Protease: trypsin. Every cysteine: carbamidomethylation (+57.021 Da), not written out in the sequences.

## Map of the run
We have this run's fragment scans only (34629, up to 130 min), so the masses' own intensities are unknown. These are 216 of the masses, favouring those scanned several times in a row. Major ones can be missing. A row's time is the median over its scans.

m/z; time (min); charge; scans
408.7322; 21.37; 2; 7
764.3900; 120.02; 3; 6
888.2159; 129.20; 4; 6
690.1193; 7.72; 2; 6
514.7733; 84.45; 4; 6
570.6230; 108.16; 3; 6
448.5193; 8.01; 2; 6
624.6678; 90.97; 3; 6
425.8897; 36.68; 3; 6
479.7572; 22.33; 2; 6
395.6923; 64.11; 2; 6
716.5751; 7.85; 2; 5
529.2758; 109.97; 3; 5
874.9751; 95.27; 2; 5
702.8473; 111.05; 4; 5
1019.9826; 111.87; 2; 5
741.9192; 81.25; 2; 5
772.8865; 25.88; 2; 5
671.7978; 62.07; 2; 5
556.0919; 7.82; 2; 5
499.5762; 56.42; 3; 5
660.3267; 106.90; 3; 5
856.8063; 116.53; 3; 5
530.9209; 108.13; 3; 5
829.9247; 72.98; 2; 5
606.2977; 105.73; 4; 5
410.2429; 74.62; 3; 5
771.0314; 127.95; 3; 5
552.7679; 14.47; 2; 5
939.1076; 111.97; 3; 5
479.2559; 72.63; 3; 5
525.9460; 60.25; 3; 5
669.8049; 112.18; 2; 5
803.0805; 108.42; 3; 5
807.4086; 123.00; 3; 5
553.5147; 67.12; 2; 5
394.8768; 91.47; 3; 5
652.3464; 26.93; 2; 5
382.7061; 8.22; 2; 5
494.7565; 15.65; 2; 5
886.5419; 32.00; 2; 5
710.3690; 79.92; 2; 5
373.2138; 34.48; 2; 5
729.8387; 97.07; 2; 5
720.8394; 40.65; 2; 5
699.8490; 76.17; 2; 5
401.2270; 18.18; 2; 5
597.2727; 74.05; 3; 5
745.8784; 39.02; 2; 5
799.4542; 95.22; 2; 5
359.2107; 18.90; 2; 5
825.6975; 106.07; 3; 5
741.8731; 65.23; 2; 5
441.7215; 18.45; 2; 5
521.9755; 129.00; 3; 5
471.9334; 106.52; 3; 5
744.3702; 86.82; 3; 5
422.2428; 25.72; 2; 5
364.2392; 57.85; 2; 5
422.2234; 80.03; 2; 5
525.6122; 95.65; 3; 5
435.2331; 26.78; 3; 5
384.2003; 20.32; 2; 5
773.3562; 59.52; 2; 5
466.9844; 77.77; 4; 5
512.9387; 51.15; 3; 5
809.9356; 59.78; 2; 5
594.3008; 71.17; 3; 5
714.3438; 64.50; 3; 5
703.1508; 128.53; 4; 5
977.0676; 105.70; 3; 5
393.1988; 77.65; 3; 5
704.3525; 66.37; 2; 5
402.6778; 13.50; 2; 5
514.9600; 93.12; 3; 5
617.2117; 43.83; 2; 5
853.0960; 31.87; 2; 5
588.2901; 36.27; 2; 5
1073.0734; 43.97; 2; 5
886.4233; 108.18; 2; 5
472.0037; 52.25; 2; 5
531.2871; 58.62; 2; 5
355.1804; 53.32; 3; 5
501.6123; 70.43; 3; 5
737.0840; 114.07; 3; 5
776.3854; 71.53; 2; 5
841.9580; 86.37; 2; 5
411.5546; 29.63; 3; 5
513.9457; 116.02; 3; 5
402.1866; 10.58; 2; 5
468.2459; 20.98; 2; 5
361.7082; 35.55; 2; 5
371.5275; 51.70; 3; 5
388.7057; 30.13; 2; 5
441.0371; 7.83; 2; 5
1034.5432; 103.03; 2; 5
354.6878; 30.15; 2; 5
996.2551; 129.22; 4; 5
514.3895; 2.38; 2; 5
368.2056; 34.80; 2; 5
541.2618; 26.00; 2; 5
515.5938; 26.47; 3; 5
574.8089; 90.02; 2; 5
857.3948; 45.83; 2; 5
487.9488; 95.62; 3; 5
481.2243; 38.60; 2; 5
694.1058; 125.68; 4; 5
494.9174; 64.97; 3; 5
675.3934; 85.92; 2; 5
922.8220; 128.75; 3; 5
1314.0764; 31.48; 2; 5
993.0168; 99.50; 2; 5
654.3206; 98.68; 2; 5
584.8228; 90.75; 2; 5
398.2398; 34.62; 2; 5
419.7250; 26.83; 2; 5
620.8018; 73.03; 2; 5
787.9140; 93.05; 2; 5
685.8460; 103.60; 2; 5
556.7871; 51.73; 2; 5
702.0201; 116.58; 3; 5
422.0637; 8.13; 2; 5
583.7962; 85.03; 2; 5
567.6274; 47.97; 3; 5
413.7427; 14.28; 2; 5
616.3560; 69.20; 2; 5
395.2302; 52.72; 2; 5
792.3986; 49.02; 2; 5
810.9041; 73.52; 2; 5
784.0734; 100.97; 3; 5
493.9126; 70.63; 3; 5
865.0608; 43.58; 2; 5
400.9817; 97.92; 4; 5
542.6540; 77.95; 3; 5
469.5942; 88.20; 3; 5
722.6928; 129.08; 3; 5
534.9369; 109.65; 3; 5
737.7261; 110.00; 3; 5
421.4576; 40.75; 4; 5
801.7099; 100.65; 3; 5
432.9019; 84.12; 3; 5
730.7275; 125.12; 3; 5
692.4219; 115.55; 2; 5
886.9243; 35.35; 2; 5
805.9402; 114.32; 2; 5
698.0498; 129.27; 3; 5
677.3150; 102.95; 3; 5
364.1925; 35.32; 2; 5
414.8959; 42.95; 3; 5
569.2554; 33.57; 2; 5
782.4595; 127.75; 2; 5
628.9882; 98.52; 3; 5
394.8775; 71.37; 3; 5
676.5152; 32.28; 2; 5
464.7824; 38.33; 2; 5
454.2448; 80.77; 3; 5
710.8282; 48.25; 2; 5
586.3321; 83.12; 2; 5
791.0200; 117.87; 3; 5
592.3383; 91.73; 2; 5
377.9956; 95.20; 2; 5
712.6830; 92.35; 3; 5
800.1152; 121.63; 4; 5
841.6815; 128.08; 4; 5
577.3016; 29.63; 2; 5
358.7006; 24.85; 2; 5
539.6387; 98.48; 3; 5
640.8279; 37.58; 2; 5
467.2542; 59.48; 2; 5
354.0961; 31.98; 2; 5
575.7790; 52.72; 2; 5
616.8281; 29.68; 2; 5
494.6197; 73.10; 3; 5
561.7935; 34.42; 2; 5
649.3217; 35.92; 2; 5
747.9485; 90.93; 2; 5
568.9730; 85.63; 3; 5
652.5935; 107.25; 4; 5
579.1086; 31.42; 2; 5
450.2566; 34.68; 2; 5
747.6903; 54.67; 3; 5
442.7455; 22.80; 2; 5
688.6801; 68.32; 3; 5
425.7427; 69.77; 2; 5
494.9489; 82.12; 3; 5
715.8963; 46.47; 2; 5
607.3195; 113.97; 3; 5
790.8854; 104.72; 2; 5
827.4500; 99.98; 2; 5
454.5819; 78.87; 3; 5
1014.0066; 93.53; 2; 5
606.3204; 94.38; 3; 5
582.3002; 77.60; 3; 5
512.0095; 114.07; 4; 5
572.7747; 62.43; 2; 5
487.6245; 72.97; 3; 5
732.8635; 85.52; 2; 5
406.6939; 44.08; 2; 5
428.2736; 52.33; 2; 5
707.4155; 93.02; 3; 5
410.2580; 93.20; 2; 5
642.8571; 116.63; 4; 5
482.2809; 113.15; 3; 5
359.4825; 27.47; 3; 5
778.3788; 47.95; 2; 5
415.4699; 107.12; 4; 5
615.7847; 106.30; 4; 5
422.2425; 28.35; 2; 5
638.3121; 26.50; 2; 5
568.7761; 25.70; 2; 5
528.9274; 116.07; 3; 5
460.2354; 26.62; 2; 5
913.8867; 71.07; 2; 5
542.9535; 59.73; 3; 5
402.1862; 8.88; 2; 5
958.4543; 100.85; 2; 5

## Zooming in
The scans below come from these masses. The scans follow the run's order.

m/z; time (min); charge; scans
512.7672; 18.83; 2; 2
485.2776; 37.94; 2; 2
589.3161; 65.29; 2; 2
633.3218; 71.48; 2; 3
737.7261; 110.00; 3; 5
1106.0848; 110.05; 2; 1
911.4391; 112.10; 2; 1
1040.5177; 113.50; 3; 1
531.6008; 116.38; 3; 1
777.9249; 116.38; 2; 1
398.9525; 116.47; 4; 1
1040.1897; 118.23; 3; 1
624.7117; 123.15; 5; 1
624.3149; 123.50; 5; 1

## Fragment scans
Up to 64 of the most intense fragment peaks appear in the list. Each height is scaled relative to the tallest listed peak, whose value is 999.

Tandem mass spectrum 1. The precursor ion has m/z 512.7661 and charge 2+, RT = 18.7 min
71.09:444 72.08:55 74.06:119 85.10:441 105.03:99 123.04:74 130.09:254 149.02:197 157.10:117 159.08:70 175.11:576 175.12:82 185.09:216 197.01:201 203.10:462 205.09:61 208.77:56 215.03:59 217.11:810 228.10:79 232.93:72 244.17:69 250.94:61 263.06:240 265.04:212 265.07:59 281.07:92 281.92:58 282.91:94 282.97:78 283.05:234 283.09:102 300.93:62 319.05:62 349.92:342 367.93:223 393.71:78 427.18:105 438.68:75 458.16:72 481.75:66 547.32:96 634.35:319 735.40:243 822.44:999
Interpreted peaks:
822.44 → y8
175.11 → a2
203.10 → b2
634.35 → y6
735.40 → y7
185.09 → b2-H2O
74.06 → a1
547.32 → y5
175.12 → y1
Sequence: TTSTSSATLR
Probability correct: 0.90

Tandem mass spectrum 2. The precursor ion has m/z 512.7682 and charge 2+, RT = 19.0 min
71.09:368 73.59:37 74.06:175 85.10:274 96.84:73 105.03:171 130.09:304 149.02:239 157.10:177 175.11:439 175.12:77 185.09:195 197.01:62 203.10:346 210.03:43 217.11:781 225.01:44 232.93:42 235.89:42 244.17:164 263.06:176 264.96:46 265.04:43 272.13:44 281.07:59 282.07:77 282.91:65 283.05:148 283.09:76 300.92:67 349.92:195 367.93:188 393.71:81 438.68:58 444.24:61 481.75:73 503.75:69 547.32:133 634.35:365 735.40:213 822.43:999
The same precursor as scan 1 and at about the same time. Recurring here: scan 1's b2, y1, y5, y6, y7 and y8.
Interpreted peaks:
822.43 → y8
175.11 → a2
634.35 → y6
203.10 → b2
735.40 → y7
185.09 → b2-H2O
74.06 → a1
547.32 → y5
175.12 → y1
272.13 → b3-H2O
Sequence: TTSTSSATLR
Probability correct: 0.95

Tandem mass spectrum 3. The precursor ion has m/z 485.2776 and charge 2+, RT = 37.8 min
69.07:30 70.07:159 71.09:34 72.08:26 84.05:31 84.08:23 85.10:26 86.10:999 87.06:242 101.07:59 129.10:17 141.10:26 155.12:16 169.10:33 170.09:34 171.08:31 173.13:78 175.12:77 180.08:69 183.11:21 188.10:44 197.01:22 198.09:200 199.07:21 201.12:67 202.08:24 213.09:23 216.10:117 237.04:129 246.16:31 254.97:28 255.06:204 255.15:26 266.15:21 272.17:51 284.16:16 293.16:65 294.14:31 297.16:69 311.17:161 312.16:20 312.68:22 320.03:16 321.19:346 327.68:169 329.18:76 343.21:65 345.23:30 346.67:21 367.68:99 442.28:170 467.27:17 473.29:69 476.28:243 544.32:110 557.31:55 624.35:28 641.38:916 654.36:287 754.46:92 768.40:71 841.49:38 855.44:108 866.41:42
Interpreted peaks:
86.10 → imm L/I
641.38 → y6
321.19 → y6(2+)
476.28 → precursor-H2O(2+)
198.09 → b2-H2O
311.17 → b3-H2O
70.07 → imm P
216.10 → b2
544.32 → y5
754.46 → y7
175.12 → y1
329.18 → b3
473.29 → y4
297.16 → int PAQ
101.07 → a1
188.10 → a2
841.49 → y8
169.10 → int PA
246.16 → y2
84.05 → imm Q-NH3
345.23 → y3
624.35 → y6-NH3
72.08 → imm V
141.10 → int PA-CO
312.68 → y6-NH3(2+)
199.07 → b2-NH3
312.16 → b3-NH3
Sequence: QSIPAQVAR
Probability correct: 0.99
Probable second peptide in the scan: ISNPDVAPR (2+, m/z 484.76): b2 201.12, y2 272.17, y3 343.21, y4 442.28, y5 557.31, y6 654.36, y7 768.40, y8 855.44

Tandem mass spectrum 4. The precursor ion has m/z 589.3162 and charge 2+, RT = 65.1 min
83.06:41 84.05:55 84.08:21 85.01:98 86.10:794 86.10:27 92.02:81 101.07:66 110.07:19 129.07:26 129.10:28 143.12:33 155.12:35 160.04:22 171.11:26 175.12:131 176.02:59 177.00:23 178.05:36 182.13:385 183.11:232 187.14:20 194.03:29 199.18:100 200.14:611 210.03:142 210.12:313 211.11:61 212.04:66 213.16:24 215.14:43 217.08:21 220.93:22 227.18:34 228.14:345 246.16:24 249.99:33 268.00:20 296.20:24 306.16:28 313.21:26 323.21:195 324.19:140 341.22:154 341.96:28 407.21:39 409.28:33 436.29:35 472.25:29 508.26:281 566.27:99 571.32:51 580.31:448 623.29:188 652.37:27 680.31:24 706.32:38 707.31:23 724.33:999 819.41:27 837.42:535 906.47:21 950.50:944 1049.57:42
Interpreted peaks:
724.33 → y6
950.50 → y8
86.10 → imm L/I
200.14 → a2
837.42 → y7
580.31 → precursor-H2O(2+)
228.14 → b2
210.12 → b2-H2O
508.26 → y4
323.21 → b3-H2O
623.29 → y5
341.22 → b3
324.19 → b3-NH3
175.12 → y1
199.18 → int LI-CO
101.07 → a1
211.11 → b2-NH3
84.05 → imm Q-NH3
215.14 → int IT
1049.57 → y9
407.21 → y3
706.32 → y6-H2O
436.29 → b4-H2O
227.18 → int LI
306.16 → y2
652.37 → b6-H2O
819.41 → y7-H2O
213.16 → int VL
707.31 → y6-NH3
217.08 → int TD
187.14 → int IT-CO
Sequence: QVLITDTTMR
Probability correct: 0.99

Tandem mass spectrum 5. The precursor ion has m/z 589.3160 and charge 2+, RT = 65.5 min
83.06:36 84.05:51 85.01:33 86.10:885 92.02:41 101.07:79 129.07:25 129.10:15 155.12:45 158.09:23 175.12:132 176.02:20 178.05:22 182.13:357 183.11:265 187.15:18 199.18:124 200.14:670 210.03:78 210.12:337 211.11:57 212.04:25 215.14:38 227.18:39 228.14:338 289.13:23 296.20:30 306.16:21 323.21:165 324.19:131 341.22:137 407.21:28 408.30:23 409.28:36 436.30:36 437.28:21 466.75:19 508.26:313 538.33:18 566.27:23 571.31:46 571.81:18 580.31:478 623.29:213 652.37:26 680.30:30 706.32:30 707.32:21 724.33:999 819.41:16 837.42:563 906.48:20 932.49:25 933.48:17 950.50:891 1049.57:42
The same precursor as scan 4 and at about the same time. The peaks in common include that scan's y2, y3, y4, y5, y6, y7, y8 and y9.
Interpreted peaks:
724.33 → y6
950.50 → y8
86.10 → imm L/I
200.14 → a2
837.42 → y7
580.31 → precursor-H2O(2+)
228.14 → b2
210.12 → b2-H2O
508.26 → y4
623.29 → y5
323.21 → b3-H2O
341.22 → b3
175.12 → y1
324.19 → b3-NH3
199.18 → int LI-CO
101.07 → a1
211.11 → b2-NH3
84.05 → imm Q-NH3
1049.57 → y9
227.18 → int LI
215.14 → int IT
436.30 → b4-H2O
706.32 → y6-H2O
407.21 → y3
652.37 → b6-H2O
932.49 → y8-H2O
158.09 → y1-NH3
289.13 → y2-NH3
306.16 → y2
437.28 → b4-NH3
466.75 → y8-H2O(2+)
187.15 → int IT-CO
538.33 → b5-NH3
933.48 → y8-NH3
819.41 → y7-H2O
Sequence: QVLITDTTMR
Probability correct: 0.99

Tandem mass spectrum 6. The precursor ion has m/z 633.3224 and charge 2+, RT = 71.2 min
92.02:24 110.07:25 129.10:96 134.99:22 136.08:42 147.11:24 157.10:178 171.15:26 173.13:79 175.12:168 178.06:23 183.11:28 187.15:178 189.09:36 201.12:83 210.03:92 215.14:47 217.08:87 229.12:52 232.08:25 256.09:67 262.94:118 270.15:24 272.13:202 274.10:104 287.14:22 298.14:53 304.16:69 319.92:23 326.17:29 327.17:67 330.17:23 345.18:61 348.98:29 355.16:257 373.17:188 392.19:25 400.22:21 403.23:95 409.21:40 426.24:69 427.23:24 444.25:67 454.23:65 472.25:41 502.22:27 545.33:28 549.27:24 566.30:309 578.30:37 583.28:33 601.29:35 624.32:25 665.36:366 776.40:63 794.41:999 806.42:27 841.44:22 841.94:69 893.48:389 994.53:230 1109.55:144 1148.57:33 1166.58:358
Interpreted peaks:
794.41 → y6
893.48 → y7
665.36 → y5
1166.58 → y10
566.30 → y4
355.16 → b4-H2O
994.53 → y8
272.13 → b3
373.17 → b4
157.10 → b2
175.12 → y1
1109.55 → y9
274.10 → int GDT
129.10 → a2
403.23 → y3
217.08 → int DT
201.12 → int TV
173.13 → int TV-CO
304.16 → y2
444.25 → a5
256.09 → int GDT-H2O
454.23 → b5-H2O
776.40 → y6-H2O
345.18 → a4
229.12 → int VE
136.08 → imm Y
472.25 → b5
189.09 → int DT-CO
601.29 → b6
1148.57 → y10-H2O
583.28 → b6-H2O
183.11 → int TV-H2O
624.32 → precursor-H2O(2+)
392.19 → int EVY
549.27 → y4-NH3
330.17 → int TVE
287.14 → y2-NH3
Sequence: VGDTVEVYVER
Probability correct: 0.99

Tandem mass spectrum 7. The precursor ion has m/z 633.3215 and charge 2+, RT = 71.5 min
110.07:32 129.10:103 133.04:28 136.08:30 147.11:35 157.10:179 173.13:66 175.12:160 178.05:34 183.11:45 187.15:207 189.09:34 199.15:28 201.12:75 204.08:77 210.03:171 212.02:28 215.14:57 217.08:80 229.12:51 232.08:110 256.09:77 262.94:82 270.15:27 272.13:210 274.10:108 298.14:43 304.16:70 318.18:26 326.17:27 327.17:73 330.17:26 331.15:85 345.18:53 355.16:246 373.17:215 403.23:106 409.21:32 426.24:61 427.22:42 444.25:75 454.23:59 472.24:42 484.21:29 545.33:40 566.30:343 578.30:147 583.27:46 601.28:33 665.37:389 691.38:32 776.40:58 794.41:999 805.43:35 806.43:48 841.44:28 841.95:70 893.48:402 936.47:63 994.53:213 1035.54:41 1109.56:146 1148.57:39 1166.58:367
The same precursor as scan 6 and at about the same time. Shared peaks include that scan's y3, y4, y5, y6, y7, y8, y9 and y10.
Interpreted peaks:
794.41 → y6
893.48 → y7
665.37 → y5
1166.58 → y10
566.30 → y4
355.16 → b4-H2O
373.17 → b4
994.53 → y8
272.13 → b3
157.10 → b2
175.12 → y1
1109.56 → y9
274.10 → int GDT
403.23 → y3
129.10 → a2
217.08 → int DT
256.09 → int GDT-H2O
201.12 → int TV
444.25 → a5
304.16 → y2
173.13 → int TV-CO
454.23 → b5-H2O
776.40 → y6-H2O
345.18 → a4
229.12 → int VE
583.27 → b6-H2O
183.11 → int TV-H2O
472.24 → b5
1148.57 → y10-H2O
189.09 → int DT-CO
601.28 → b6
136.08 → imm Y
330.17 → int TVE
Sequence: VGDTVEVYVER
Probability correct: 0.99

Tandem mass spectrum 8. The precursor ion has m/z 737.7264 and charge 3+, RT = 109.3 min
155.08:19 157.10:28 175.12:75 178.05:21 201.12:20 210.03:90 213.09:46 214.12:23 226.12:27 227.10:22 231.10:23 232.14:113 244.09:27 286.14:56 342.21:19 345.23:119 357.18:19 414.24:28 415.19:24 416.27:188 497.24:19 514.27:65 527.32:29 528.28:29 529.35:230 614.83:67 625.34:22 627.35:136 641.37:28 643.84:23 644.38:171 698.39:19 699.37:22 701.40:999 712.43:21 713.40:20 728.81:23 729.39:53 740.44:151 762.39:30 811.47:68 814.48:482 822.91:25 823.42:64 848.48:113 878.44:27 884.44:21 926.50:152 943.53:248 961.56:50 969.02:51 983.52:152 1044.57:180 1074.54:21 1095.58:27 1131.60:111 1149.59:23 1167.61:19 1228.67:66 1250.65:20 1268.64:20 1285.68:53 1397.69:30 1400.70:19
Interpreted peaks:
701.40 → y7
814.48 → y8
943.53 → y9
529.35 → y5
416.27 → y4
1044.57 → y10
644.38 → y6
983.52 → b10
926.50 → b9
740.44 → b7
627.35 → b6
345.23 → y3
232.14 → y2
1131.60 → y11
175.12 → y1
811.47 → b8
614.83 → y12(2+)
1228.67 → y12
514.27 → b5
286.14 → int GDI
1285.68 → y13
213.09 → int TE-H2O
1397.69 → b14
414.24 → int KGDI
244.09 → int ADG
415.19 → int PSTE
1149.59 → b12-H2O
214.12 → b2
231.10 → int TE
1250.65 → b13-H2O
1268.64 → b13
1167.61 → b12
497.24 → b5-NH3
1400.70 → y14
342.21 → b3
357.18 → int IADG
155.08 → int GP
Sequence: VNKGDIIADGPSTELGDLALGR
Probability correct: 0.99

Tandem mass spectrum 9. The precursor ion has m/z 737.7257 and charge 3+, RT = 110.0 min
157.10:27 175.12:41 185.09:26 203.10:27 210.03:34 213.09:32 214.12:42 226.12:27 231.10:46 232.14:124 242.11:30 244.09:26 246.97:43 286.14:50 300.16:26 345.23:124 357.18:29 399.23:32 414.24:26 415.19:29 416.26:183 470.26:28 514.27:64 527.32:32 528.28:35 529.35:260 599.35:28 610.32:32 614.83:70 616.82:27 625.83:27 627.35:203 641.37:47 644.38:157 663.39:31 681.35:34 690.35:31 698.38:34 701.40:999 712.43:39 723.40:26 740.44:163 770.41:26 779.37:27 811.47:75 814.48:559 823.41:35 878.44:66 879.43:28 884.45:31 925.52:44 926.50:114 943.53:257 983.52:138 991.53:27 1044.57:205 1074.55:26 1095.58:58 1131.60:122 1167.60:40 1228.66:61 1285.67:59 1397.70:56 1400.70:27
The same precursor as scan 8. Recurring here: scan 8's y8, y9, y10, y11, y12, y12(2+), y13 and y14.
Interpreted peaks:
701.40 → y7
814.48 → y8
529.35 → y5
943.53 → y9
1044.57 → y10
627.35 → b6
416.26 → y4
740.44 → b7
644.38 → y6
983.52 → b10
232.14 → y2
345.23 → y3
1131.60 → y11
926.50 → b9
811.47 → b8
614.83 → y12(2+)
514.27 → b5
1228.66 → y12
1285.67 → y13
1397.70 → b14
286.14 → int GDI
231.10 → int TE
925.52 → y9-H2O
214.12 → b2
175.12 → y1
1167.60 → b12
213.09 → int TE-H2O
610.32 → b6-NH3
690.35 → b14-H2O(2+)
242.11 → int GPS
357.18 → int IADG
599.35 → a6
625.83 → b13-H2O(2+)
1400.70 → y14
203.10 → int TE-CO
157.10 → int PS-CO
414.24 → int KGDI
185.09 → int PS
300.16 → int IAD
723.40 → b7-NH3
244.09 → int ADG
Sequence: VNKGDIIADGPSTELGDLALGR
Probability correct: 0.99

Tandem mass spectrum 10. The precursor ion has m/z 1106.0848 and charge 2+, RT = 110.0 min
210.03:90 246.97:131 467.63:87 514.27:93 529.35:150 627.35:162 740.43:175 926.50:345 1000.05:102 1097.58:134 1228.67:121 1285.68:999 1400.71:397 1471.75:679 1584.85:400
The same neutral mass as scan 9, in a different charge state and at about the same time. The peaks in common include scan 9's b5, b6, b7, b9, y5, y12, y13 and y14.
Interpreted peaks:
1285.68 → y13
1471.75 → y15
1584.85 → y16
1400.71 → y14
926.50 → b9
740.43 → b7
627.35 → b6
529.35 → y5
1097.58 → precursor-NH3(2+)
1228.67 → y12
514.27 → b5
Sequence: VNKGDIIADGPSTELGDLALGR
Probability correct: 0.90

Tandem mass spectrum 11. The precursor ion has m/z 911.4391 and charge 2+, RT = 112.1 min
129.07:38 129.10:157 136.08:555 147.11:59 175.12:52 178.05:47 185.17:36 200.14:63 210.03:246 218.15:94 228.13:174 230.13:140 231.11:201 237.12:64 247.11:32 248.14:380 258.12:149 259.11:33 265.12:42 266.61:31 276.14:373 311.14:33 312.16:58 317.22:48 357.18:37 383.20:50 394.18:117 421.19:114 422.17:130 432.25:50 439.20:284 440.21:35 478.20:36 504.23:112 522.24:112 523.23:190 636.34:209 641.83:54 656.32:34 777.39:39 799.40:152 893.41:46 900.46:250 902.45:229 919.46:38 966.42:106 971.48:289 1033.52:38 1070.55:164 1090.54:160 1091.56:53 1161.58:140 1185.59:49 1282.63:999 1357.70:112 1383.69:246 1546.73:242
Interpreted peaks:
1282.63 → y12
136.08 → imm Y
248.14 → a2
276.14 → b2
971.48 → y9
439.20 → b3
900.46 → y8
1383.69 → y13
1546.73 → y14
902.45 → precursor-H2O(2+)
636.34 → y6
523.23 → b4-NH3
1070.55 → y10
129.10 → y1-H2O
799.40 → y7
258.12 → b2-H2O
422.17 → b3-NH3
421.19 → b3-H2O
522.24 → b4-H2O
218.15 → y2
237.12 → int YT-CO
200.14 → y2-H2O
147.11 → y1
312.16 → int PDV
641.83 → y12(2+)
432.25 → y4
383.20 → int PDVA
1185.59 → y11
317.22 → y3
265.12 → int YT
311.14 → int FY
259.11 → b2-NH3
247.11 → int YT-H2O
Sequence: QFYTPDVATYGFDVAK
Probability correct: 0.99

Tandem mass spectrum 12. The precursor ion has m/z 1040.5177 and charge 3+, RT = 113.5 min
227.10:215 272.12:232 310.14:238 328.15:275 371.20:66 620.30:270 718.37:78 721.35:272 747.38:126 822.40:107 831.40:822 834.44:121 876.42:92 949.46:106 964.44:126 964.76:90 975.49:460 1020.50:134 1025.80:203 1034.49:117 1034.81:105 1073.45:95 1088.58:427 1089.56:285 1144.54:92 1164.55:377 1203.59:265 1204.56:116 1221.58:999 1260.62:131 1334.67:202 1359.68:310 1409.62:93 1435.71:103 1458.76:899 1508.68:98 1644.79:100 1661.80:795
Interpreted peaks:
1221.58 → y13
1458.76 → b14
831.40 → y17(2+)
1661.80 → y17
975.49 → b9
1088.58 → b10
1164.55 → y12
1359.68 → b13
328.15 → int PET
721.35 → y7
620.30 → y6
1203.59 → b11
310.14 → int PET-H2O
272.12 → int N(deam)GV
227.10 → int PE
1334.67 → y14
1020.50 → y10
1260.62 → b12
747.38 → b7
834.44 → y8
1204.56 → y13-NH3
822.40 → y17-H2O(2+)
949.46 → y9
1435.71 → y15
1644.79 → y17-NH3
876.42 → b8
718.37 → y15(2+)
371.20 → int N(deam)GVV
Sequence: KSSEMALEVIN(deam)GVVPETIGGSADLTGSNNTK
Probability correct: 0.95

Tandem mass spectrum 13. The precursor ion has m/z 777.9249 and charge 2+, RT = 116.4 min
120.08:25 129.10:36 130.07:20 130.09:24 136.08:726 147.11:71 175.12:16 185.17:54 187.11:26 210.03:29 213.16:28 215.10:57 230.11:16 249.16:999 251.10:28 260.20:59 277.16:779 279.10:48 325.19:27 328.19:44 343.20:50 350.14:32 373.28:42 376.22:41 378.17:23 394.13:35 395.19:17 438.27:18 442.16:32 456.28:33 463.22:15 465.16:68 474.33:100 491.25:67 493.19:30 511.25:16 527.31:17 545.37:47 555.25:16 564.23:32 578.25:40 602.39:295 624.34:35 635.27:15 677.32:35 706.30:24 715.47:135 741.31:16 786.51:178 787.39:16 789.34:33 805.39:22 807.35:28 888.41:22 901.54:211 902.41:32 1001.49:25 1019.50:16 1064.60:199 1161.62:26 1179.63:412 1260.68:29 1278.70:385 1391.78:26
Interpreted peaks:
249.16 → a2
277.16 → b2
136.08 → imm Y
1179.63 → y11
1278.70 → y12
602.39 → y6
901.54 → y9
1064.60 → y10
786.51 → y8
715.47 → y7
474.33 → y4
147.11 → y1
465.16 → int DYDA
491.25 → b4
260.20 → y2
215.10 → int VD
185.17 → int LV-CO
343.20 → int IGAT
279.10 → int DY
545.37 → y5
328.19 → int LVD
373.28 → y3
376.22 → b3
129.10 → y1-H2O
394.13 → int DYD
350.14 → int YDA
493.19 → int VDYD
1260.68 → y12-H2O
251.10 → int DY-CO
213.16 → int LV
1161.62 → y11-H2O
1391.78 → y13
187.11 → int VD-CO
130.09 → y1-NH3
378.17 → int VDY
230.11 → int GAT
463.22 → int YDAI
Sequence: YLVDYDAIGATLIK
Probability correct: 0.99

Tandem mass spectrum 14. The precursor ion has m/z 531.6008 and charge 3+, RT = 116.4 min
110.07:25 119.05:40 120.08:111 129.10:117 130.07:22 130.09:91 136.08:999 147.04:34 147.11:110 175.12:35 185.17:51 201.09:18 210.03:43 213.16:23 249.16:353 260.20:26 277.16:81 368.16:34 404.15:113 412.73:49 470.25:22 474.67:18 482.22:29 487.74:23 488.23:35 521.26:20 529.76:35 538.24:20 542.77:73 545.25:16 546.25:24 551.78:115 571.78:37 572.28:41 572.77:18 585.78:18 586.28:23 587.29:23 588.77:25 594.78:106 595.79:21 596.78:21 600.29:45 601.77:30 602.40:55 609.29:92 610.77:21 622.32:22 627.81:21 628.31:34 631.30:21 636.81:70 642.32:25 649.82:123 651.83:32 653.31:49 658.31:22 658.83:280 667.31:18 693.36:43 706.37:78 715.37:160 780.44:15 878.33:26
Relative to scan 13, this peptide measures about 37.95 Da heavier. Shared peaks include that scan's b2, y1, y2 and y6.
Interpreted peaks:
136.08 → imm Y
249.16 → a2
658.83 → y12(2+)
715.37 → y13(2+)
649.82 → y12-H2O(2+)
129.10 → y1-H2O
551.78 → y10(2+)
147.11 → y1
609.29 → y11(2+)
130.09 → y1-NH3
277.16 → b2
706.37 → y13-H2O(2+)
542.77 → y10-H2O(2+)
602.40 → y6
185.17 → int LV-CO
600.29 → y11-H2O(2+)
260.20 → y2
878.33 → b7
213.16 → int LV
470.25 → y9(2+)
Sequence: YLVDYDAIGATLIK with a calcium ion in place of two protons (+37.947 Da); the site is not settled
Probability correct: 0.90

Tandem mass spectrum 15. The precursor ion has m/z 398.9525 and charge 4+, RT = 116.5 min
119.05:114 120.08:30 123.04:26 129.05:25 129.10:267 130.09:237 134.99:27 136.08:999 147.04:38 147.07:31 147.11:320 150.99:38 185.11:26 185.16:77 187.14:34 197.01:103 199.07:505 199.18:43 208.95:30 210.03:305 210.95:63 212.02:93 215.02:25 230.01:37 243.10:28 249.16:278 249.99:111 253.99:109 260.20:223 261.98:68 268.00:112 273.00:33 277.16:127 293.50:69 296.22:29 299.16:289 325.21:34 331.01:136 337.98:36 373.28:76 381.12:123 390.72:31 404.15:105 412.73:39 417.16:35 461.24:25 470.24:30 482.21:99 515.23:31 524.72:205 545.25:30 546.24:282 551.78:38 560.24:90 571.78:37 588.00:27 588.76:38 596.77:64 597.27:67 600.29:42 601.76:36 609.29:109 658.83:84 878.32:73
The same neutral mass as scan 14, at another charge and at about the same time. The peaks in common include that scan's b2, b7, y1, y2, y9(2+), y10(2+), y11(2+) and y12(2+).
Interpreted peaks:
136.08 → imm Y
147.11 → y1
249.16 → a2
129.10 → y1-H2O
130.09 → y1-NH3
260.20 → y2
277.16 → b2
609.29 → y11(2+)
658.83 → y12(2+)
373.28 → y3
878.32 → b7
600.29 → y11-H2O(2+)
551.78 → y10(2+)
187.14 → y3(2+)
470.24 → y9(2+)
461.24 → y9-H2O(2+)
Sequence: YLVDYDAIGATLIK and a calcium ion in place of two protons (+37.947 Da), position not fixed by the fragments
Probability correct: 0.90

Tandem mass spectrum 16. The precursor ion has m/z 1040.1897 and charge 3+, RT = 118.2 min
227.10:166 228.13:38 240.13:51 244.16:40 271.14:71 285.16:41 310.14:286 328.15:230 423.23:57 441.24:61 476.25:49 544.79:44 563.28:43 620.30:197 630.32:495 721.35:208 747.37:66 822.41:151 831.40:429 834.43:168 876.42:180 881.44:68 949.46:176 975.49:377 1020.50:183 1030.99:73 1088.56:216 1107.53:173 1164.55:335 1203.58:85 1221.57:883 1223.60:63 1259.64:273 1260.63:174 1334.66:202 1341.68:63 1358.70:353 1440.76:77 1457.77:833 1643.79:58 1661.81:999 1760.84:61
Compared with scan 12, the neutral mass is about 0.98 Da lighter. The peaks in common include that scan's y8, y9, y10, y12, y13, y14, y17 and y17(2+). Shifted by that mass: that scan's b12 to 1259.64, b13 to 1358.70, b14 to 1457.77.
Interpreted peaks:
1661.81 → y17
1221.57 → y13
1457.77 → b14
630.32 → b12(2+)
831.40 → y17(2+)
975.49 → b9
1358.70 → b13
1164.55 → y12
310.14 → int PET-H2O
1259.64 → b12
328.15 → int PET
1088.56 → b10
721.35 → y7
1334.66 → y14
620.30 → y6
1020.50 → y10
876.42 → b8
949.46 → y9
1107.53 → y11
834.43 → y8
227.10 → int PE
822.41 → y17-H2O(2+)
1203.58 → y13-H2O
1440.76 → b14-NH3
271.14 → int NGV
747.37 → b7
1341.68 → b13-NH3
441.24 → int PETI
1643.79 → y17-H2O
476.25 → y4
544.79 → b10(2+)
563.28 → y5
285.16 → b3-H2O
228.13 → int IN
Sequence: KSSEMALEVINGVVPETIGGSADLTGSNNTK
Probability correct: 0.99

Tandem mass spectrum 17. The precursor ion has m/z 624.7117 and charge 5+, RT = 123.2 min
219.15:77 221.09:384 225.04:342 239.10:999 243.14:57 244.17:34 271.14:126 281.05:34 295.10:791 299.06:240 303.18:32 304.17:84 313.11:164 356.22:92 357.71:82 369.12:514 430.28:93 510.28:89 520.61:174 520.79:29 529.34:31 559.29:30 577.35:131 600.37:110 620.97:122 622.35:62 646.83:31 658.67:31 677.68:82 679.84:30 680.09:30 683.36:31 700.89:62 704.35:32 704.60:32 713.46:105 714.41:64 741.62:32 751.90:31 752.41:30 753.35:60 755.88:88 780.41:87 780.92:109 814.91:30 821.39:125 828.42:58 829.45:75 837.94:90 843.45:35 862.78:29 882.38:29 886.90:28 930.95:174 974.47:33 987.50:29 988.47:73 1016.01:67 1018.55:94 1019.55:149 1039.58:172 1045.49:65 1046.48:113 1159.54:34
Interpreted peaks:
930.95 → y17(2+)
520.61 → y14(3+)
1039.58 → y9
577.35 → y5
620.97 → y17(3+)
780.92 → y14(2+) 13C
430.28 → y4
837.94 → y15(2+)
780.41 → y14(2+)
304.17 → b3
677.68 → y19(3+)
357.71 → y6(2+)
1016.01 → y19(2+)
714.41 → y6
828.42 → y23(3+)
843.45 → y7
658.67 → y18(3+)
751.90 → y13(2+)
987.50 → y18(2+)
Sequence: VGFVMTHDSIGLGEDGPTHQPVEHFAALR as its M+2 isotope
Probability correct: 0.90

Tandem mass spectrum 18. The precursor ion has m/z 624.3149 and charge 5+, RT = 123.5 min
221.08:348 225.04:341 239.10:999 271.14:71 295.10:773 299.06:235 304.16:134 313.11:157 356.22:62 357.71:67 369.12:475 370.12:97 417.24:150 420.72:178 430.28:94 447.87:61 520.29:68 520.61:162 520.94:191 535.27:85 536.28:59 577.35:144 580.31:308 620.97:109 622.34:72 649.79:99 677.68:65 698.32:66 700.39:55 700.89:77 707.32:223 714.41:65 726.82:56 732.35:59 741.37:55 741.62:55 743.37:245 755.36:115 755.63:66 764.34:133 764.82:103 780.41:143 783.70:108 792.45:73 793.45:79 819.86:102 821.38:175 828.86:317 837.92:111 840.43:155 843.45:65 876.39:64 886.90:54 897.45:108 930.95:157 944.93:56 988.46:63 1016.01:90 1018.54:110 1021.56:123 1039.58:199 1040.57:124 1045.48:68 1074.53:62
Interpreted peaks:
1039.58 → y9
520.94 → y14(3+) 13C
520.61 → y14(3+)
930.95 → y17(2+)
577.35 → y5
780.41 → y14(2+)
304.16 → b3
1021.56 → y9-H2O
837.92 → y15(2+)
620.97 → y17(3+)
430.28 → y4
1016.01 → y19(2+)
535.27 → b10-H2O(2+)
520.29 → y9(2+)
357.71 → y6(2+)
677.68 → y19(3+)
843.45 → y7
714.41 → y6
Sequence: VGFVMTHDSIGLGEDGPTHQPVEHFAALR
Probability correct: 0.90

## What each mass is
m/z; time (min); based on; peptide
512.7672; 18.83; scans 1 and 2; TTSTSSATLR
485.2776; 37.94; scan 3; QSIPAQVAR
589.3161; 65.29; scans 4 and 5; QVLITDTTMR
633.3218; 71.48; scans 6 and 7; VGDTVEVYVER
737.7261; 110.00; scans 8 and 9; VNKGDIIADGPSTELGDLALGR
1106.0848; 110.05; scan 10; VNKGDIIADGPSTELGDLALGR
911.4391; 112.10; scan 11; QFYTPDVATYGFDVAK
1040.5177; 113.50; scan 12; KSSEMALEVIN(deam)GVVPETIGGSADLTGSNNTK
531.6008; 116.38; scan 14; YLVDYDAIGATLIK with a calcium ion in place of two protons (+37.947 Da) (unlocalised)
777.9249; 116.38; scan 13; YLVDYDAIGATLIK
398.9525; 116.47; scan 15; YLVDYDAIGATLIK, carrying a calcium ion in place of two protons (+37.947 Da) at an undetermined site
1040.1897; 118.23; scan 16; KSSEMALEVINGVVPETIGGSADLTGSNNTK
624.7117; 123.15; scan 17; VGFVMTHDSIGLGEDGPTHQPVEHFAALR as its M+2 isotope
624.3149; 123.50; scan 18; VGFVMTHDSIGLGEDGPTHQPVEHFAALR